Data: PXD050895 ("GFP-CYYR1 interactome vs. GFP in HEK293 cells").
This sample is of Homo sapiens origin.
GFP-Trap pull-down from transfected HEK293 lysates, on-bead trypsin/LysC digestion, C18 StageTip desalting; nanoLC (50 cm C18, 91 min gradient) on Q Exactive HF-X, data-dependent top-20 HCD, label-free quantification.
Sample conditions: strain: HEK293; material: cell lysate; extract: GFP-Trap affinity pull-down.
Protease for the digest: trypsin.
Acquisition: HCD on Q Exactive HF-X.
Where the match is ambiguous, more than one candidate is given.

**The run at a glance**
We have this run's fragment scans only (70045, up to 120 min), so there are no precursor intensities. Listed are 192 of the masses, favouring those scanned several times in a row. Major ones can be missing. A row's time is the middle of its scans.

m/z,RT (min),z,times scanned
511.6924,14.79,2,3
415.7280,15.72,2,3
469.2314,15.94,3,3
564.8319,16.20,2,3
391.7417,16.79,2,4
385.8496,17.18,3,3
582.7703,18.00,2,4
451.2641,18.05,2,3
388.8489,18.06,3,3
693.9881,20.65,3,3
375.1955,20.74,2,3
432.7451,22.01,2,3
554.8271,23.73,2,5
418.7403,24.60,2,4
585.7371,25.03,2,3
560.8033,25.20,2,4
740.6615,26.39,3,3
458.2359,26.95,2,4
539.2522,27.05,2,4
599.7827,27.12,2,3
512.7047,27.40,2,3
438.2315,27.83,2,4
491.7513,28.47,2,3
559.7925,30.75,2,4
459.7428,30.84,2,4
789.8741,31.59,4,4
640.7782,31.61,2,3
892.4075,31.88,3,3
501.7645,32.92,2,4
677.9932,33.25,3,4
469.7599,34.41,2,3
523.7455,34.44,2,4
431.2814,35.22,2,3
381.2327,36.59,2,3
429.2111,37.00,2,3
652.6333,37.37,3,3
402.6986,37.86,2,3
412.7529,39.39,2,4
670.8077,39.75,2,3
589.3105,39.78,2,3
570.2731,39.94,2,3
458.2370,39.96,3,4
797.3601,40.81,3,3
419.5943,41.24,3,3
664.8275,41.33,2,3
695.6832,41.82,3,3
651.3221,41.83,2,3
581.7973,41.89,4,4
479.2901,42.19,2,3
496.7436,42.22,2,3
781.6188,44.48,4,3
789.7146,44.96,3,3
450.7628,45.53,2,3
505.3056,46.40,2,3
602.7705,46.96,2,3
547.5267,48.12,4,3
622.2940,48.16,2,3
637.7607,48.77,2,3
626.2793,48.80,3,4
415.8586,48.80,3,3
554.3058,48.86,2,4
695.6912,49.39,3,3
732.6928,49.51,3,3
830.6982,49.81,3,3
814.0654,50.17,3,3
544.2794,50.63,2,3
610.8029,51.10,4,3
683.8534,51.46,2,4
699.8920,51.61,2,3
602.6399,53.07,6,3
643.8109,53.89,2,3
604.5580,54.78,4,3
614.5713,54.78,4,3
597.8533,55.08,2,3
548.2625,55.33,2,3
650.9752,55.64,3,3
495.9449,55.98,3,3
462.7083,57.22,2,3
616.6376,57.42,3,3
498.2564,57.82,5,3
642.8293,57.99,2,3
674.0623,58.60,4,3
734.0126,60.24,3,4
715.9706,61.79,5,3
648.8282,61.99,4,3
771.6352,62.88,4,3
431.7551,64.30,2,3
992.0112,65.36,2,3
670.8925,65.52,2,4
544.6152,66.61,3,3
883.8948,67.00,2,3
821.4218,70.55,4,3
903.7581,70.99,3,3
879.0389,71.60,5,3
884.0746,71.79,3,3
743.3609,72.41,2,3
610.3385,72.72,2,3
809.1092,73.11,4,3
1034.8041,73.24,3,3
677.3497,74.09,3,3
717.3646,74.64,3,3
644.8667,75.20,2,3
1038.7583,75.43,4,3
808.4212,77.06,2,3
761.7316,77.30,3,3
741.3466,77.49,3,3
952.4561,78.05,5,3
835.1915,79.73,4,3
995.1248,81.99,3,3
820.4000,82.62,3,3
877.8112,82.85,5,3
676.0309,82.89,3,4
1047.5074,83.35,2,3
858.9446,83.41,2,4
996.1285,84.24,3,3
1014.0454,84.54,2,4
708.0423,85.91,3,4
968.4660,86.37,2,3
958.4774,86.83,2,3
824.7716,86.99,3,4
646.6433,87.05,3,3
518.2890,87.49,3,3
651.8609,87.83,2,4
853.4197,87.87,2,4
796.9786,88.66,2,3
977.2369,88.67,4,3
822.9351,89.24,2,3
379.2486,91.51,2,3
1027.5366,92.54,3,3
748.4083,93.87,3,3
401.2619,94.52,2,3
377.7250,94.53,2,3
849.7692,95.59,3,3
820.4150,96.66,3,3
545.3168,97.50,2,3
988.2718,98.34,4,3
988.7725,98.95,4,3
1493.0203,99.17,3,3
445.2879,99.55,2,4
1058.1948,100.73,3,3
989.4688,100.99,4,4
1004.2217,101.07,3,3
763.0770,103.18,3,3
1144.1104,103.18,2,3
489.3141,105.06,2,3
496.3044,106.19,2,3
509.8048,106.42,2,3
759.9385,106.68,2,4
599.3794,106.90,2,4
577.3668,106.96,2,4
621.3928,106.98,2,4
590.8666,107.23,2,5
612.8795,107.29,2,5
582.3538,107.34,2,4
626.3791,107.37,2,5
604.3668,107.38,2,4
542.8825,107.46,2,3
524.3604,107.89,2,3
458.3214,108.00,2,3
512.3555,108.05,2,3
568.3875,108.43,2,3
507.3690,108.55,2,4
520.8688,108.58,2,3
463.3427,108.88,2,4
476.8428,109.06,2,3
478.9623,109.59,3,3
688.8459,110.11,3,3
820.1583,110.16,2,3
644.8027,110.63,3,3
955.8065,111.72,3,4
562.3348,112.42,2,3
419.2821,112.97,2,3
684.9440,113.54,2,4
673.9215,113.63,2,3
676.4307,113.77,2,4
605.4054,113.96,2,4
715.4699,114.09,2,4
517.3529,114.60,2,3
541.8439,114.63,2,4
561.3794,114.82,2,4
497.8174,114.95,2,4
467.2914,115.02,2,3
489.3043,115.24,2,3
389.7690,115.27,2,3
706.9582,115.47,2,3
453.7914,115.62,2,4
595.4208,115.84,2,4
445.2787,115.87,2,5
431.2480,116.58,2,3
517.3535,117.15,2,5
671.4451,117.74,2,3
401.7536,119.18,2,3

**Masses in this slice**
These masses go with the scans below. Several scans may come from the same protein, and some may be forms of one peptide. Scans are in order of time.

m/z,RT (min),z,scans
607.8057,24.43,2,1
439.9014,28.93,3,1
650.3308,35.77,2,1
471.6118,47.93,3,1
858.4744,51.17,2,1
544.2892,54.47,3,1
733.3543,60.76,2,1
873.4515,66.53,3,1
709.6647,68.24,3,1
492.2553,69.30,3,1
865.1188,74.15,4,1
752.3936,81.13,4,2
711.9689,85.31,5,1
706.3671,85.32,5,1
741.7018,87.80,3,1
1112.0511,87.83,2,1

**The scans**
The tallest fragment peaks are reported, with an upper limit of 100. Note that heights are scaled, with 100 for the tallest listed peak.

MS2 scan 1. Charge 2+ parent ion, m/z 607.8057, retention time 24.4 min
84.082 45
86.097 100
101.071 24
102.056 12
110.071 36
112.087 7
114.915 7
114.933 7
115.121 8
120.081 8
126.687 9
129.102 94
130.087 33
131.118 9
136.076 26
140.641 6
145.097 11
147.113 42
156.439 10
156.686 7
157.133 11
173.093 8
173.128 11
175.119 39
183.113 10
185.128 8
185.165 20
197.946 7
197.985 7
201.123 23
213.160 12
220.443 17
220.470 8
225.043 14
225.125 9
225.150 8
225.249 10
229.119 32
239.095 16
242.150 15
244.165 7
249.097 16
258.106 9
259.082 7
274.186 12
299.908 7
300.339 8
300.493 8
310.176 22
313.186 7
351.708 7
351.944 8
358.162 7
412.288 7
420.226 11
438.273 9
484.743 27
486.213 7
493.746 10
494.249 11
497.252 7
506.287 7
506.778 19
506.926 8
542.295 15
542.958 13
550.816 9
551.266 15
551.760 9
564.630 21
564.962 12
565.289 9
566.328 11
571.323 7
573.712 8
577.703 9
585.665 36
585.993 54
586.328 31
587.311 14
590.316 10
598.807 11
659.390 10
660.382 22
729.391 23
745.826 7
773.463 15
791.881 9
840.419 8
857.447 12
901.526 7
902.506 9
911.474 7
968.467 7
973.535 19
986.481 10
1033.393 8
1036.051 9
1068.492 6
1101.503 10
Ion assignments: y1 +K at 147.113, y2 +Y at 310.176, y3 +K at 438.273, y4 +Q at 566.328, y5 +Y at 729.391, y6 +Q at 857.447, y7 +E at 986.481, y7++ at 493.746, y8 +D at 1101.503, y8++ at 551.266, b2 +LD at 229.119, b3 +E at 358.162, b4 +Q at 486.213, b8 at 1068.492, y1-H2O at 129.102, y1-NH3 at 130.087, y6-NH3 at 840.419, y7-H2O at 968.467, y7-H2O++ at 484.743, a2 at 201.123, parent-H2O++ at 598.807, internal YQK at 420.226, immonium K-NH3 at 84.082, immonium L/I at 86.097, immonium Q at 101.071, immonium E at 102.056, immonium Y at 136.076, y7++ isotope at 494.249
Proposed peptide: LDEQYQKYK (prob. 99%)

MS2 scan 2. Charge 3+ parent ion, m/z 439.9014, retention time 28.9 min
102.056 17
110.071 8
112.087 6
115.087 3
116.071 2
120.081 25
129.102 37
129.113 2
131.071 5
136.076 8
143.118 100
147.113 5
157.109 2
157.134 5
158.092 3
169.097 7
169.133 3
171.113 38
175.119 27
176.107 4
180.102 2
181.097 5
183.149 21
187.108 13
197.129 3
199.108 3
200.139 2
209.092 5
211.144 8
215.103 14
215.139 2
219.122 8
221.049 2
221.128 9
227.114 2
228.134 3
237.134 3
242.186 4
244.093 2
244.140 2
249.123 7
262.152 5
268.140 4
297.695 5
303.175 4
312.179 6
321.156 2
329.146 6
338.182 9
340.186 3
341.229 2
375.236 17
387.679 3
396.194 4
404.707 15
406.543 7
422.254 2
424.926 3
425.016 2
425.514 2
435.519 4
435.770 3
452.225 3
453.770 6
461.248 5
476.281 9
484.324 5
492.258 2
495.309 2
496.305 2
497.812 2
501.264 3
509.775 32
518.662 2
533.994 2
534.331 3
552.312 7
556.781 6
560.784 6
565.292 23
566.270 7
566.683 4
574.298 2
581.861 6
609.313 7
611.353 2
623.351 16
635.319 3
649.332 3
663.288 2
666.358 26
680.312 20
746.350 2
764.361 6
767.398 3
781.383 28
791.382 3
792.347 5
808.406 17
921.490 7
Ion assignments: y1 +R at 175.119, y2 +Y at 338.182, y3 +N at 452.225, y4 +N at 566.270, y5 +N at 680.312, y6 +K at 808.406, y6++ at 404.707, y7 +L at 921.490, y7++ at 461.248, y8++ +P at 509.775, y8+++ at 340.186, y9++ +E at 574.298, b2 +GL at 171.113, y1-H2O at 157.109, y1-NH3 at 158.092, y2-NH3 at 321.156, y5-NH3 at 663.288, y6-NH3 at 791.382, y6-NH3++ at 396.194, y8-NH3++ at 501.264, y9-H2O++ at 565.292, a2 at 143.118, internal PL-CO at 183.149, internal PL at 211.144, internal LK at 242.186, immonium E at 102.056, immonium R-NH3 at 112.087, immonium R at 129.113, immonium Y at 136.076
Proposed peptide: GLEPLKNNNYR (prob. 99%)

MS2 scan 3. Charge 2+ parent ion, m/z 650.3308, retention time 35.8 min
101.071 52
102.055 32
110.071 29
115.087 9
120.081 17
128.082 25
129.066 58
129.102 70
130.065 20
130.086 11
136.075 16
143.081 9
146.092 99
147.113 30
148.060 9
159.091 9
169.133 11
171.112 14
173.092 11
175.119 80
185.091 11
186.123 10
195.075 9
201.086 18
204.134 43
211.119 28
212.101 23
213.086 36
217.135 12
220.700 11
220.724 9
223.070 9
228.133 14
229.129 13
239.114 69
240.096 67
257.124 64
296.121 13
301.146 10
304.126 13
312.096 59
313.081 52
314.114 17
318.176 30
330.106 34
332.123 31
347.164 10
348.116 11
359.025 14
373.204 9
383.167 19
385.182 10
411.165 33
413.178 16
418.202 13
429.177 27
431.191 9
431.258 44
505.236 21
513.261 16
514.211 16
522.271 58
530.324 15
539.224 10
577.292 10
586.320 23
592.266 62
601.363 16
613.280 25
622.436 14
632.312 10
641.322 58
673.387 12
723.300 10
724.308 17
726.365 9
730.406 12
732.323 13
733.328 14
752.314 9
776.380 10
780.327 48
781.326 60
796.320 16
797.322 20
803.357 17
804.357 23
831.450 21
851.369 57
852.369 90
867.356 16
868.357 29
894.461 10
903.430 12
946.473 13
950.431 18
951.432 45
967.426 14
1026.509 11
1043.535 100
Ion assignments: y1 +K at 147.113, y2 +G at 204.134, y3 +N at 318.176, y4 +L at 431.258, y5 +V at 530.324, y6 +A at 601.363, y7 +E at 730.406, y8 +T at 831.450, y9 +D at 946.473, y10 +P at 1043.535, y10++ at 522.271, b2 +QQ at 257.124, y1-H2O at 129.102, y1-NH3 at 130.086, y2-H2O at 186.123, y3-NH3 at 301.146, y10-NH3 at 1026.509, y10-H2O++ at 513.261, y11-H2O++ at 577.292, b2-H2O at 239.114, b2-NH3 at 240.096, b7-H2O at 752.314, b8-NH3 at 852.369, a1 at 101.071, a2 at 229.129, parent-H2O++ at 641.322, internal PDTEA at 514.211, internal PDTEAV at 613.280, immonium E at 102.055
Proposed peptide: QQPDTEAVLNGK (prob. 99%)

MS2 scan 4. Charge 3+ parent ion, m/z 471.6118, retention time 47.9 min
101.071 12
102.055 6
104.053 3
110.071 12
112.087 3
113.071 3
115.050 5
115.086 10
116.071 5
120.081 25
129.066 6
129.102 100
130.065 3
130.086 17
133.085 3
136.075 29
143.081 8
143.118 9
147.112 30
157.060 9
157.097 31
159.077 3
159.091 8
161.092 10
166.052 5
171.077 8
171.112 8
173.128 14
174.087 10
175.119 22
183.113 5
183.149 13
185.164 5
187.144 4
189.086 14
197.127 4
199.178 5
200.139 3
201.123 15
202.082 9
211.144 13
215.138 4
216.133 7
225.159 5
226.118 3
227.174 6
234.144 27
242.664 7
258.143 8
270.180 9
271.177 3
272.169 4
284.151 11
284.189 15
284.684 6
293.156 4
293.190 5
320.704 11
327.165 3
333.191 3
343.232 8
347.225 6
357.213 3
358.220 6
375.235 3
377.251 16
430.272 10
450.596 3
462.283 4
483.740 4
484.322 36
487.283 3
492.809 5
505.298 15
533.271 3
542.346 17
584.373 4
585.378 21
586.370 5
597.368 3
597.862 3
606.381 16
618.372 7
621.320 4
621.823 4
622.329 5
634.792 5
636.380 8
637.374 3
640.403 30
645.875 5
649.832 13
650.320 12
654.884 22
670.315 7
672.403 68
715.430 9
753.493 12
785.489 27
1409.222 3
Ion assignments: y1 +K at 147.112, y2 +S at 234.144, y3 +L at 347.225, y5 +GT at 505.298, y6 +L at 618.372, y7 +P at 715.430, y7++ at 358.220, y9++ +RL at 492.809, y10++ +V at 542.346, y11++ +Q at 606.381, b2 +NS at 202.082, b5++ +QVR at 293.156, y1-H2O at 129.102, y1-NH3 at 130.086, y2-H2O at 216.133, y4-H2O at 430.272, y5-H2O at 487.283, y11-H2O++ at 597.368, y11-NH3++ at 597.862, b5-H2O++ at 284.151, a2 at 174.087, immonium Q at 101.071, immonium R-NH3 at 112.087
Proposed peptide: NSQVRLPLGTLSK (prob. 99%)

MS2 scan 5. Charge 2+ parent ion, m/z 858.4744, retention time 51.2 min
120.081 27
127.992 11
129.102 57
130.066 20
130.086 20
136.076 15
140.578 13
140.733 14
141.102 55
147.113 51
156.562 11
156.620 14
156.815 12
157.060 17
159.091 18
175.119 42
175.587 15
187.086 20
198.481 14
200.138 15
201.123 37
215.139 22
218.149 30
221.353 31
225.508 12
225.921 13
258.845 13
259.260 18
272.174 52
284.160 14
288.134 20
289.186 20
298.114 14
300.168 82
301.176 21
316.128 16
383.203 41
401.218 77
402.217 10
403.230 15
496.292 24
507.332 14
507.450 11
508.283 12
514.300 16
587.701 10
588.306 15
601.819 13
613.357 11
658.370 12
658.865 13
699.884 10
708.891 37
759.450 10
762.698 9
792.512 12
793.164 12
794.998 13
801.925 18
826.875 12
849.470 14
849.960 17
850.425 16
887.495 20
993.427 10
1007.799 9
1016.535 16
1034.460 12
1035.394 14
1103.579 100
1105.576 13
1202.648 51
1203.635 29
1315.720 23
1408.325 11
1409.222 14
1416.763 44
Ion assignments: y1 +K at 147.113, y2 +A at 218.149, y3 +A at 289.186, y4 +N at 403.230, y7 +TRV at 759.450, y8 +Q at 887.495, y9 +E at 1016.535, y10 +S at 1103.579, y11 +V at 1202.648, y11++ at 601.819, y12 +L at 1315.720, y12++ at 658.370, y13 +T at 1416.763, y13++ at 708.891, y14++ +W at 801.925, b2 +LW at 300.168, b3 +T at 401.218, b4 +L at 514.300, y1-H2O at 129.102, y1-NH3 at 130.086, y2-H2O at 200.138, y2-NH3 at 201.123, y13-H2O++ at 699.884, b3-H2O at 383.203, b4-H2O at 496.292, a2 at 272.174, parent-H2O++ at 849.470, parent-NH3++ at 849.960, internal TL at 215.139, internal WT at 288.134, immonium W at 159.091, y12++ isotope at 658.865
Proposed peptide: LWTLVSEQTRVNAAK (prob. 99%)

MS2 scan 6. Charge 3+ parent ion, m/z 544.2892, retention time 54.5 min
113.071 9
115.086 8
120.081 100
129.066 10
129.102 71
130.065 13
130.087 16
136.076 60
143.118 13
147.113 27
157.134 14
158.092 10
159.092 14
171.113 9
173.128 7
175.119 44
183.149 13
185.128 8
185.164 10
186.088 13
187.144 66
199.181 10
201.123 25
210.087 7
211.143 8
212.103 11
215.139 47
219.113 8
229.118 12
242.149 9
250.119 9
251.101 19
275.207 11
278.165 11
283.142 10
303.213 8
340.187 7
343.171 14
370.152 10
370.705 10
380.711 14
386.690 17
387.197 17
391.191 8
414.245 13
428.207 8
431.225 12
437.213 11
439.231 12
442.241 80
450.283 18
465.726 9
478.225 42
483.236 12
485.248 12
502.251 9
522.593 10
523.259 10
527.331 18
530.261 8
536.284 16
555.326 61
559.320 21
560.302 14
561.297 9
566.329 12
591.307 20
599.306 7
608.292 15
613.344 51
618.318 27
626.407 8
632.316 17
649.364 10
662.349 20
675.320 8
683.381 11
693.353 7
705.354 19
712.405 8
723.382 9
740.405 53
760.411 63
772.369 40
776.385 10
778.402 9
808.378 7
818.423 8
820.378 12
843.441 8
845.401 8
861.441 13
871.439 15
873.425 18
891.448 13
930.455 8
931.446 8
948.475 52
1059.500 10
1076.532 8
Ion assignments: y1 +K at 147.113, y2 +R at 303.213, y3 +F at 450.283, y4 +Y at 613.344, y5 +F at 760.411, y5++ at 380.711, y6 +M at 891.448, y7 +G at 948.475, y8 +Q at 1076.532, b3 +RDA at 343.171, b4 +V at 442.241, b5 +L at 555.326, b5++ at 278.165, b6 +Q at 683.381, b7 +G at 740.405, b7++ at 370.705, b8 +M at 871.439, y1-H2O at 129.102, y1-NH3 at 130.087, y7-NH3 at 931.446, y8-NH3 at 1059.500, y8-NH3++ at 530.261, b7-NH3 at 723.382, a4 at 414.245, a5 at 527.331, a7 at 712.405, immonium F at 120.081, immonium Y at 136.076
Proposed peptide: RDAVLQGMFYFRK (prob. 99%)

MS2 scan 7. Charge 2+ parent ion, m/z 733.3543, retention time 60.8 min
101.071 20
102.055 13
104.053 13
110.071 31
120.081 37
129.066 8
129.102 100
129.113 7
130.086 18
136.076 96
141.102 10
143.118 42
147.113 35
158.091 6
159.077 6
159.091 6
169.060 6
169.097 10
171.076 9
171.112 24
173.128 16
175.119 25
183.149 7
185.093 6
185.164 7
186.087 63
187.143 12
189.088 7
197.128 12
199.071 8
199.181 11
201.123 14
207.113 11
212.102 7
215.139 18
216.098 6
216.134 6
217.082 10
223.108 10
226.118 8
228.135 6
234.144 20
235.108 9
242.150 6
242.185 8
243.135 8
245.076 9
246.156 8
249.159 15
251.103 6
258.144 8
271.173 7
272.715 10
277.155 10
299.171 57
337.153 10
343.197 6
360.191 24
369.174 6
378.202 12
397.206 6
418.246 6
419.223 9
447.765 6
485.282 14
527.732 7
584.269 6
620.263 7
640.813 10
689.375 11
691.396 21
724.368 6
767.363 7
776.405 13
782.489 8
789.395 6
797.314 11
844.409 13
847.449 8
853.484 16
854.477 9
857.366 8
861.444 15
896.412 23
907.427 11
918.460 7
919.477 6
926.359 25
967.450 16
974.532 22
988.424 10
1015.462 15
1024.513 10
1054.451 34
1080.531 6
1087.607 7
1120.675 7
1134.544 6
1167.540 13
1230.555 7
Ion assignments: y1 +K at 147.113, y2 +S at 234.144, y3 +C at 337.153, y7 at 797.314, y8 +E at 926.359, y9 +K at 1054.451, y9++ at 527.732, y10 +I at 1167.540, y10++ at 584.269, y11++ +L at 640.813, b2 +AN at 186.087, b3 +L at 299.171, y1-H2O at 129.102, y1-NH3 at 130.086, y2-H2O at 216.134, b2-NH3 at 169.060, a2 at 158.091, a3 at 271.173, immonium E at 102.055, immonium M at 104.053
Proposed peptide: ANLIKEAEEMCSK (prob. 99%)

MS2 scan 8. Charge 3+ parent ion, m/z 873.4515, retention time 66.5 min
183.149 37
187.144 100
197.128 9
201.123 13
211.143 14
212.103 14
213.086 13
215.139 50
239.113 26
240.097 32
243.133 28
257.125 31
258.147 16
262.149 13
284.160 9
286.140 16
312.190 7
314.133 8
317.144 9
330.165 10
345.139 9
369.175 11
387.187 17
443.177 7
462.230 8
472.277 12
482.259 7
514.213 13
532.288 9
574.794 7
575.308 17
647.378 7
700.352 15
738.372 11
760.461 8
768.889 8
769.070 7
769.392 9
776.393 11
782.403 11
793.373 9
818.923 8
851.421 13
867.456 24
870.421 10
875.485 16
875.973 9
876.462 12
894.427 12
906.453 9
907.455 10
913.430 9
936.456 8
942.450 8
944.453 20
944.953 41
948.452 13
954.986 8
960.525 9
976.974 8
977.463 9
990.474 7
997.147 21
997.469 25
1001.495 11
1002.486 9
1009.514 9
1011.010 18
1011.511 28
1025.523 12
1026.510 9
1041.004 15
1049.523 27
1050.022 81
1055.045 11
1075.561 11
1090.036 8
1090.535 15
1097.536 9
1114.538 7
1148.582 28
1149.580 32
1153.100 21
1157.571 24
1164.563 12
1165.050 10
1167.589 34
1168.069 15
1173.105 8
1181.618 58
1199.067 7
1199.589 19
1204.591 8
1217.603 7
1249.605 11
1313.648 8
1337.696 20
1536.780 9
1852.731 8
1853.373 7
Ion assignments: y2 +SR at 262.149, y4 +AE at 462.230, y5 +I at 575.308, y6 +Y at 738.372, y9 +GTL at 1009.514, y11 +GT at 1167.589, y13 +GL at 1337.696, y16++ +NGK at 818.923, y17++ +L at 875.485, y19++ +AV at 960.525, y21++ +TE at 1075.561, y23++ +PD at 1181.618, b2 +QQ at 257.125, y11-H2O at 1149.580, y23-NH3++ at 1173.105, b2-H2O at 239.113, b2-NH3 at 240.097, parent-H2O+++ at 867.456, internal PDT at 314.133, internal GTGT at 317.144, internal PDTE at 443.177, internal PDTEA at 514.213
Proposed peptide: QQPDTEAVLNGKGLGTGTLYIAESR (prob. 99%)

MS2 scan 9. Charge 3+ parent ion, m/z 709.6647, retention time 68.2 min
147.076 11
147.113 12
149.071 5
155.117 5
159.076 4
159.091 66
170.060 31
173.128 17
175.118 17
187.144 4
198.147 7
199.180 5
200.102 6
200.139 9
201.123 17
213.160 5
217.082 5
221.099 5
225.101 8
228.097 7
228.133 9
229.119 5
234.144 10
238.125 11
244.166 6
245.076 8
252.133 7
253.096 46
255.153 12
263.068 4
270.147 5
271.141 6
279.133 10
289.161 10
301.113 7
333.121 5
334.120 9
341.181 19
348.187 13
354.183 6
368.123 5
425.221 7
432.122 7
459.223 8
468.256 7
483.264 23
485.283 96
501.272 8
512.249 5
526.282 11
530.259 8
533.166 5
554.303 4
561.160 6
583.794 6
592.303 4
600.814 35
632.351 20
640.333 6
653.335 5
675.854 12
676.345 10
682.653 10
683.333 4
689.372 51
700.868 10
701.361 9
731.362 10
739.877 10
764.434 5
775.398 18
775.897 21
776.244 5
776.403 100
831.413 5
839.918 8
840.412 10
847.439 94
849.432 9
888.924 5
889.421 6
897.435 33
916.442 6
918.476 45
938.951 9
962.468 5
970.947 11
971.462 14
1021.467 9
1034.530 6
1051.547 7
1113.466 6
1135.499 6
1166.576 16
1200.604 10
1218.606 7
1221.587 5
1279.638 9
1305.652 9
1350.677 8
Ion assignments: y1 +K at 147.113, y2 +S at 234.144, y3 +N at 348.187, y6 +RFI at 764.434, y9 +TAD at 1051.547, y9++ at 526.282, y10 +D at 1166.576, y10++ at 583.794, y11++ +L at 640.333, y12 +A at 1350.677, y12++ at 675.854, y13++ +Q at 739.877, y14++ +A at 775.398, y15++ +E at 839.918, y16++ +D at 897.435, y17++ +M(ox) at 970.947, b2 +WM(ox) at 334.120, y9-NH3 at 1034.530, y13-NH3++ at 731.362, y15-NH3++ at 831.413, y16-NH3++ at 888.924, y17-CH4SO++ at 938.951, internal AQA at 271.141, immonium W at 159.091, y14++ isotope at 775.897, y15++ isotope at 840.412, y16-NH3++ isotope at 889.421
Proposed peptide: WM(ox)DEAQALDTADRFINSK (prob. 99%)

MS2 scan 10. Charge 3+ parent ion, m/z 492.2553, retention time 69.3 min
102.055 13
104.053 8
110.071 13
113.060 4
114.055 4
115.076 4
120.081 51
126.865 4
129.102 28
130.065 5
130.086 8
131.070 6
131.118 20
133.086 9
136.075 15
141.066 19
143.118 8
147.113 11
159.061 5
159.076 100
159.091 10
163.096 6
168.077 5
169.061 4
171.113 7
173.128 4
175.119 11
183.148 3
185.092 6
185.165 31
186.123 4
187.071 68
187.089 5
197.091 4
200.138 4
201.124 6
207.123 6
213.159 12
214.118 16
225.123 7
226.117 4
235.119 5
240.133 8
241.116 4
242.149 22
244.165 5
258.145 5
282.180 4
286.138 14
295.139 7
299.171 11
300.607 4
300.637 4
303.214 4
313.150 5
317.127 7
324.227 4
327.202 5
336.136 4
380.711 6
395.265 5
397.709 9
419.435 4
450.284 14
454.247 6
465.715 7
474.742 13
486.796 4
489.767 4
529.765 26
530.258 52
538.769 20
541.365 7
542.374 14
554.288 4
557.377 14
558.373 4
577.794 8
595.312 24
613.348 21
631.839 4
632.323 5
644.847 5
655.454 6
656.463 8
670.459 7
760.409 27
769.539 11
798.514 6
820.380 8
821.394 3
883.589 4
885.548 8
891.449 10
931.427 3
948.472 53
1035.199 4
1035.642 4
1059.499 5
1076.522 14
Against scan 6, this peptide measures about 156.10 Da lighter. Shared peaks include scan 6's y2, y3, y4, y5, y5++, y6, y7 and y8. Moved by the same mass: that scan's b3 to 187.071 (b2 here), b4 to 286.138 (b3 here).
Ion assignments: y1 +K at 147.113, y2 +R at 303.214, y3 +F at 450.284, y4 +Y at 613.348, y5 +F at 760.409, y5++ at 380.711, y6 +M at 891.449, y7 +G at 948.472, y7++ at 474.742, y8 +Q at 1076.522, y8++ at 538.769, y9++ +L at 595.312, y10++ +V at 644.847, b2 +DA at 187.071, b3 +V at 286.138, y1-H2O at 129.102, y1-NH3 at 130.086, y8-NH3 at 1059.499, y8-NH3++ at 530.258, b2-H2O at 169.061, a2 at 159.076, a3 at 258.145, internal AV-CO at 143.118, internal AV at 171.113, internal VL-CO at 185.165, internal VL at 213.159, internal LQ at 242.149, internal LQG at 299.171, internal QGM at 317.127, internal GMF at 336.136, immonium M at 104.053, immonium F at 120.081, immonium Y at 136.075
Proposed peptide: DAVLQGMFYFRK (prob. 99%)

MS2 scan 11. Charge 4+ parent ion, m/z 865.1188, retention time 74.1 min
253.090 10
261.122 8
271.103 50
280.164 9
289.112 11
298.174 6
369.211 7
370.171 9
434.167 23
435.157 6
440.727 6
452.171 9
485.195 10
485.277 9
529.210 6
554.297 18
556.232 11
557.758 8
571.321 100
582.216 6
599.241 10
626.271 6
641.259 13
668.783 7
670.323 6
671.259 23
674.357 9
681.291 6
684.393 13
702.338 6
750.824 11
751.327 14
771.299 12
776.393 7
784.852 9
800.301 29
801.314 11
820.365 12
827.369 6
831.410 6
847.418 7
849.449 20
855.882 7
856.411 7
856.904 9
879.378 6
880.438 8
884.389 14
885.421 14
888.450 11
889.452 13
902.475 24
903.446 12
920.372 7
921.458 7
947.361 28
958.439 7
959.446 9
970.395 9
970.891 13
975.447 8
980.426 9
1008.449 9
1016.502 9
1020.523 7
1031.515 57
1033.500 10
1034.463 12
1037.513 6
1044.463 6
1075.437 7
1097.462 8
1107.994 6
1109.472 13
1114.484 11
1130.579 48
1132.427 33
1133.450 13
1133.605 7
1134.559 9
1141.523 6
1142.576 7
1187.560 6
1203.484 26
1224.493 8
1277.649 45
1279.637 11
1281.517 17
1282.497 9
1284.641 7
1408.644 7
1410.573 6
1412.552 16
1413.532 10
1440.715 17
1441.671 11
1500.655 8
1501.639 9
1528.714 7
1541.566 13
Ion assignments: y2 +DH at 271.103, y3 +V at 370.171, y4 +D at 485.195, y5 +A at 556.232, y6 +D at 671.259, y7 +E at 800.301, y8 +F at 947.361, y9 +Q at 1075.437, y11 +AG at 1203.484, y14 +PTV at 1500.655, y14++ at 750.824, b6 at 702.338, b8 +DY at 980.426, b9 +E at 1109.472, b10 +D at 1224.493, b11 +G at 1281.517, b11++ at 641.259, b12 +M at 1412.552, b13++ +E at 771.299, y2-H2O at 253.090, y9-H2O++ at 529.210, b17-H2O++ at 970.395, b17-NH3++ at 970.891, internal PTV-H2O at 280.164, internal PTV at 298.174, internal PTVA at 369.211, y14++ isotope at 751.327
Proposed peptide: TEDSIRDYEDGMEVDTTPTVAGQFEDADVDH (prob. 99%)

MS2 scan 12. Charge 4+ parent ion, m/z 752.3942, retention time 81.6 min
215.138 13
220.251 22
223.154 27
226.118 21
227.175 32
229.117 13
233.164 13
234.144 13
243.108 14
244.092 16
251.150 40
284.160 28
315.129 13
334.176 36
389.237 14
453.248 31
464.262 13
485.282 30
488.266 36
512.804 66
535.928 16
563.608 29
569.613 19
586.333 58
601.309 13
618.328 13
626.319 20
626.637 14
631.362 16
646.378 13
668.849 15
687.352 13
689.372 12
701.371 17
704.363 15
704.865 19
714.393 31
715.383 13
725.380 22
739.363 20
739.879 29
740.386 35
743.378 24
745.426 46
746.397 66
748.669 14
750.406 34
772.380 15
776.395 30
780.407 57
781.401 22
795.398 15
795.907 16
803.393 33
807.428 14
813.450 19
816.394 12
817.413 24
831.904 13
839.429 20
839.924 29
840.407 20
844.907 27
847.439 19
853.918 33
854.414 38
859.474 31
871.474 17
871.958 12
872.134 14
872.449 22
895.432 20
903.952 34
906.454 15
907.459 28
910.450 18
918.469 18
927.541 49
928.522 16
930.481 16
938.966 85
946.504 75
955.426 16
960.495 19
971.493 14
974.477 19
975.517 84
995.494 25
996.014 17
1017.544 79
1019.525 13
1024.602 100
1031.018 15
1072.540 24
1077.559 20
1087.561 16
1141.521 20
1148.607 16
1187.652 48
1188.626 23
Ion assignments: y3 +IEK at 389.237, y5 +EL at 631.362, y6 +D at 746.397, y7 +I at 859.474, y8 +S at 946.504, y9 +A at 1017.544, y11 +GL at 1187.652, b2 +HI at 251.150, b13++ at 739.363, b14++ +Q at 803.393, b14+++ at 535.928, b15++ +T at 853.918, b15+++ at 569.613, b16++ +L at 910.450, b17++ +G at 938.966, b17+++ at 626.319, b18++ +L at 995.494, b19++ +A at 1031.018, y15-NH3++ at 813.450, b7-H2O at 687.352, b15-H2O++ at 844.907, a2 at 223.154, b15++ isotope at 854.414
Proposed peptide: HIGPGDKDQREMLQTLGLASIDELIEK (prob. 90%)

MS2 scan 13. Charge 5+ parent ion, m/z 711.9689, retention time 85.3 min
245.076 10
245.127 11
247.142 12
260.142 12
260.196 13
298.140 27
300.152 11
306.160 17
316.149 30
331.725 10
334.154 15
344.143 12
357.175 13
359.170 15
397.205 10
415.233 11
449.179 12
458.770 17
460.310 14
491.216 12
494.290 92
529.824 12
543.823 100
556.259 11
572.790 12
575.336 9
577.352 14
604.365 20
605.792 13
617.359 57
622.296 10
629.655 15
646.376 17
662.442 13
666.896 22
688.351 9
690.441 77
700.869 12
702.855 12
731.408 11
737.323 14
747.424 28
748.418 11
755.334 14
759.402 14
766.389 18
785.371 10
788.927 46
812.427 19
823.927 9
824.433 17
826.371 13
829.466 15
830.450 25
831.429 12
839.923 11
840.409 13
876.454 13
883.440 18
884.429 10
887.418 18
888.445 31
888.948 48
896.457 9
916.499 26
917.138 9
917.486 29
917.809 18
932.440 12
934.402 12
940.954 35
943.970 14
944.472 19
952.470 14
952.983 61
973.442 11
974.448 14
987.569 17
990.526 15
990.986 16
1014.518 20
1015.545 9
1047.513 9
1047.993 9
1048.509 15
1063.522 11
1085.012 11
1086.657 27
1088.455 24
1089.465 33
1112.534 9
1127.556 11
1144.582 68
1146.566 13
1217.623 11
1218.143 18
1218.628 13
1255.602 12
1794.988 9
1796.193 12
Ion assignments: y2 +LK at 260.196, y4 +TV at 460.310, y5 +D at 575.336, y6 +A at 646.376, y7 +T at 747.424, y8 +E at 876.454, y10 +GN at 1047.513, y11 +P at 1144.582, y11++ at 572.790, y13++ +KQ at 700.869, y14++ +M at 766.389, y15++ +F at 839.923, y16++ +S at 883.440, y17++ +D at 940.954, y19++ +DV at 1047.993, y20++ +E at 1112.534, b5 at 577.352, b6 +I at 690.441, b8++ +PE at 458.770, b9 +A at 987.569, b9++ at 494.290, b10++ +V at 543.823, b11++ +F at 617.359, b12++ +V at 666.896, b13++ +E at 731.408, b14++ +D at 788.927, y11-NH3 at 1127.556, y12-NH3 at 1255.602, y17-NH3++ at 932.440, b15-H2O++ at 829.466, a6 at 662.442, internal ED at 245.076, internal VF at 247.142, internal MK at 260.142, internal PEA at 298.140, internal EAV at 300.152, internal DTV at 316.149, internal VED at 344.143, internal GIPE at 397.205
Proposed peptide: RLHLGIPEAVFVEDVDSFMKQPGNETADTVLK (prob. 99%)

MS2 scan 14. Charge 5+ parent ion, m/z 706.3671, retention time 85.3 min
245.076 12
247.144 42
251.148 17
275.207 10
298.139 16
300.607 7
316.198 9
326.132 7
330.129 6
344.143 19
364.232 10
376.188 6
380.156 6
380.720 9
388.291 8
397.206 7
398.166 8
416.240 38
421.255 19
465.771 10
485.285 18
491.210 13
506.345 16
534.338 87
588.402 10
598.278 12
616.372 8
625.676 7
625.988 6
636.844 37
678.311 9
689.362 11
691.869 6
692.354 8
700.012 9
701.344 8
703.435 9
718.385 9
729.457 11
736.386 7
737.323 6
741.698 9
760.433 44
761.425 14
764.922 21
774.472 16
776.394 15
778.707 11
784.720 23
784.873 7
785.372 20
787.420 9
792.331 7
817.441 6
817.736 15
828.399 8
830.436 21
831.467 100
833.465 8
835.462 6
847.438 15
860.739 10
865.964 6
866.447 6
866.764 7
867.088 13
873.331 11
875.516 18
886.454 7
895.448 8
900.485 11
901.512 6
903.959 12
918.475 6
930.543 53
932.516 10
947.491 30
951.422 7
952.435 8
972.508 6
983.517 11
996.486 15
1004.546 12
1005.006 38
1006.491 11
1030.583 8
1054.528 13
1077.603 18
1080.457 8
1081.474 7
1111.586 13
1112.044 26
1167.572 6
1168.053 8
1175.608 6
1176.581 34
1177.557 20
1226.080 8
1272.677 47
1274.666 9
Ion assignments: y2 +KK at 275.207, y3 +L at 388.291, y5 +TV at 588.402, y6 +D at 703.435, y7 +A at 774.472, y8 +T at 875.516, y9 +E at 1004.546, y11 +GN at 1175.608, y12 +P at 1272.677, y12++ at 636.844, y14++ +KQ at 764.922, y15++ +M at 830.436, y16++ +F at 903.959, y17++ +S at 947.491, y18++ +D at 1005.006, y19++ +V at 1054.528, y20++ +D at 1112.044, y20+++ at 741.698, y21++ +E at 1176.581, y21+++ at 784.720, y22+++ +V at 817.736, y23+++ +F at 866.764, b2 +LH at 251.148, b3 +L at 364.232, b4 +G at 421.255, b5 +I at 534.338, b6++ +P at 316.198, b7 +E at 760.433, b7++ at 380.720, b8 +A at 831.467, b8++ at 416.240, b9 +V at 930.543, b9++ at 465.771, b10 +F at 1077.603, y13-H2O++ at 691.869, y13-NH3++ at 692.354, y16-NH3++ at 895.448, y18-NH3++ at 996.486, y21-H2O++ at 1167.572, y21-NH3++ at 1168.053, a5 at 506.345, internal ED at 245.076, internal VF at 247.144, internal PEA at 298.139, internal VED-H2O at 326.132, internal DVD at 330.129, internal VED at 344.143, internal FVE at 376.188, internal GIPE at 397.206, internal PGNE at 398.166, internal FVED at 491.210
Proposed peptide: LHLGIPEAVFVEDVDSFMKQPGNETADTVLKK (prob. 99%)

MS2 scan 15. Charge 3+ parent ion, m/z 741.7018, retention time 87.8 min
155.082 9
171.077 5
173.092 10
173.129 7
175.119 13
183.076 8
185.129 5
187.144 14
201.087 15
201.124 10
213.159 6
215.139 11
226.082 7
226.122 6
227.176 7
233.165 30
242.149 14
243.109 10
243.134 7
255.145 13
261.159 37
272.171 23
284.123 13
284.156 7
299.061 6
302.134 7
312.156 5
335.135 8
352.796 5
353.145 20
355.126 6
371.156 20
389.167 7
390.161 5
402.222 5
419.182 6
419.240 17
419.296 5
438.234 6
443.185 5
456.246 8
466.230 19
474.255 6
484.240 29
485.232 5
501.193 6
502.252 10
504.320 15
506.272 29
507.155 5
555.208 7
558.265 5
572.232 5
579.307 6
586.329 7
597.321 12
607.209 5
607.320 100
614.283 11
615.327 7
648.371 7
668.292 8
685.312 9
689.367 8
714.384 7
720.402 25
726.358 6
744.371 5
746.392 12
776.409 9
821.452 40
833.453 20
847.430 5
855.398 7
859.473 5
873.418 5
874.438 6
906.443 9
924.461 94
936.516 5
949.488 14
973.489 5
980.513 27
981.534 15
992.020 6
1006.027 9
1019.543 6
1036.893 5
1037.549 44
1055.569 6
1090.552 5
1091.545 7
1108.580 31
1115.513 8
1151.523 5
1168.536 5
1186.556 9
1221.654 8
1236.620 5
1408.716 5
Ion assignments: y1 +R at 175.119, y2 +P at 272.171, y3 +F at 419.240, y4 +S at 506.272, y5 +T at 607.320, y6 +I at 720.402, y7 +T at 821.452, y8 +C at 924.461, y9 +L at 1037.549, y10 +A at 1108.580, b2 +EA at 201.087, b3 +T at 302.134, b4 +S at 389.167, b5 +I at 502.252, b7 +LE at 744.371, b8 +E at 873.418, b10 +NQ at 1115.513, b11 +A at 1186.556, y2-NH3 at 255.145, y7-H2O++ at 402.222, y8-H2O at 906.443, y10-NH3 at 1091.545, b2-H2O at 183.076, b3-H2O at 284.123, b4-H2O at 371.156, b5-H2O at 484.240, b6-H2O at 597.321, b11-H2O at 1168.536, a2 at 173.092, a5 at 474.255, internal SI-CO at 173.129, internal AL at 185.129, internal TI-CO at 187.144, internal SI at 201.124, internal TI at 215.139, internal IL at 227.176, internal NQ at 243.109, internal LE at 243.134, internal ENQA at 443.185, internal EENQ at 501.193
Proposed peptide: EATSILEENQALCTITSFPR (prob. 99%)

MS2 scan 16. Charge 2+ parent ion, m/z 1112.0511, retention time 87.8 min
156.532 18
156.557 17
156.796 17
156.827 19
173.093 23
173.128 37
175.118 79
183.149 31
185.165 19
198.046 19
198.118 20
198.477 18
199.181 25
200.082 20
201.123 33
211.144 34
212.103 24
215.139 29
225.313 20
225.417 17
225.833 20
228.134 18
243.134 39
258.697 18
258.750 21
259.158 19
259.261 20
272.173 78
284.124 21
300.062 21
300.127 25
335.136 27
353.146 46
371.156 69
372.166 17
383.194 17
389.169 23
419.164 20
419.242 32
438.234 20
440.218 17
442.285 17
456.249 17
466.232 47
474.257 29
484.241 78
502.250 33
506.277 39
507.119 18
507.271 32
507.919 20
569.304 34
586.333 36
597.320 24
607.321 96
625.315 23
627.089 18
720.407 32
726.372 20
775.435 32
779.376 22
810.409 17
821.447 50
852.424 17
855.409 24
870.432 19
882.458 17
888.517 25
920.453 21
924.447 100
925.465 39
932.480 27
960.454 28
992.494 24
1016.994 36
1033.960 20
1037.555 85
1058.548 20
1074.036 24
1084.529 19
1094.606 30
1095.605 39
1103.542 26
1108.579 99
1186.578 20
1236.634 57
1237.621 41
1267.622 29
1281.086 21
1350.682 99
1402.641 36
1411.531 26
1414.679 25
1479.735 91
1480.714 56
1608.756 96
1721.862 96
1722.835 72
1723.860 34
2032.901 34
The same neutral mass as scan 15, in a different charge state and at about the same time. Recurring here: that scan's y3, y4, y5, y6, y7, y8, y9 and y10.
Ion assignments: y1 +R at 175.118, y2 +P at 272.173, y3 +F at 419.242, y4 +S at 506.277, y5 +T at 607.321, y6 +I at 720.407, y7 +T at 821.447, y8 +C at 924.447, y9 +L at 1037.555, y10 +A at 1108.579, y11 +Q at 1236.634, y12 +N at 1350.682, y13 +E at 1479.735, y14 +E at 1608.756, y15 +L at 1721.862, b4 at 389.169, b5 +I at 502.250, b11 at 1186.578, b13 +LC at 1402.641, y15-H2O++ at 852.424, b3-H2O at 284.124, b4-H2O at 371.156, b5-H2O at 484.241, b6-H2O at 597.320, b7-H2O at 726.372, b8-H2O at 855.409, a2 at 173.093, a5 at 474.257, parent-NH3++ at 1103.542, internal SI-CO at 173.128, internal SI at 201.123, internal TI at 215.139, internal LE at 243.134
Proposed peptide: EATSILEENQALCTITSFPR (prob. 99%)

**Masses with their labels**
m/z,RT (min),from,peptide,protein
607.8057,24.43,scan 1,LDEQYQKYK,VBP1
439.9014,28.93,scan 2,GLEPLKNNNYR,GCLC
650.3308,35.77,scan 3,QQPDTEAVLNGK,CLNS1A
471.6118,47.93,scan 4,NSQVRLPLGTLSK,RNMT
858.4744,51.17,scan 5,LWTLVSEQTRVNAAK,RPL27A
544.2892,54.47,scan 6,RDAVLQGMFYFRK,GCLC
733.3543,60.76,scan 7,ANLIKEAEEMCSK,NAA15
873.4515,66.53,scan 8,QQPDTEAVLNGKGLGTGTLYIAESR,CLNS1A
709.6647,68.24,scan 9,WM(ox)DEAQALDTADRFINSK,NAA15
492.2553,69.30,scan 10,DAVLQGMFYFRK,GCLC
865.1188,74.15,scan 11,TEDSIRDYEDGMEVDTTPTVAGQFEDADVDH,CLNS1A
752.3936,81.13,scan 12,HIGPGDKDQREMLQTLGLASIDELIEK,GLDC
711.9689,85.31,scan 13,RLHLGIPEAVFVEDVDSFMKQPGNETADTVLK,VBP1
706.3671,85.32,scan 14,LHLGIPEAVFVEDVDSFMKQPGNETADTVLKK,VBP1
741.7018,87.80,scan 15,EATSILEENQALCTITSFPR,GCLC
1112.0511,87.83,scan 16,EATSILEENQALCTITSFPR,GCLC

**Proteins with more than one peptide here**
- Scans 1, 13 and 14: 3 peptides of Prefoldin subunit 3 (VBP1, P61758). These scans cover residues 20-61 of its 197 residues.
- Scans 2, 6, 10, 15 and 16: 4 peptides of Glutamate--cysteine ligase catalytic subunit (GCLC, P48506). These scans cover residues 130-149, 313-323 and 476-488 of its 637 residues.
- Scans 3, 8 and 11: 3 peptides of Methylosome subunit pICln (CLNS1A, P54105). These scans cover residues 19-43 and 207-237 of its 237 residues.
- Scans 7 and 9: 2 peptides of N-alpha-acetyltransferase 15, NatA auxiliary subunit (NAA15, Q9BXJ9). These scans cover residues 430-447 and 455-467 of its 866 residues.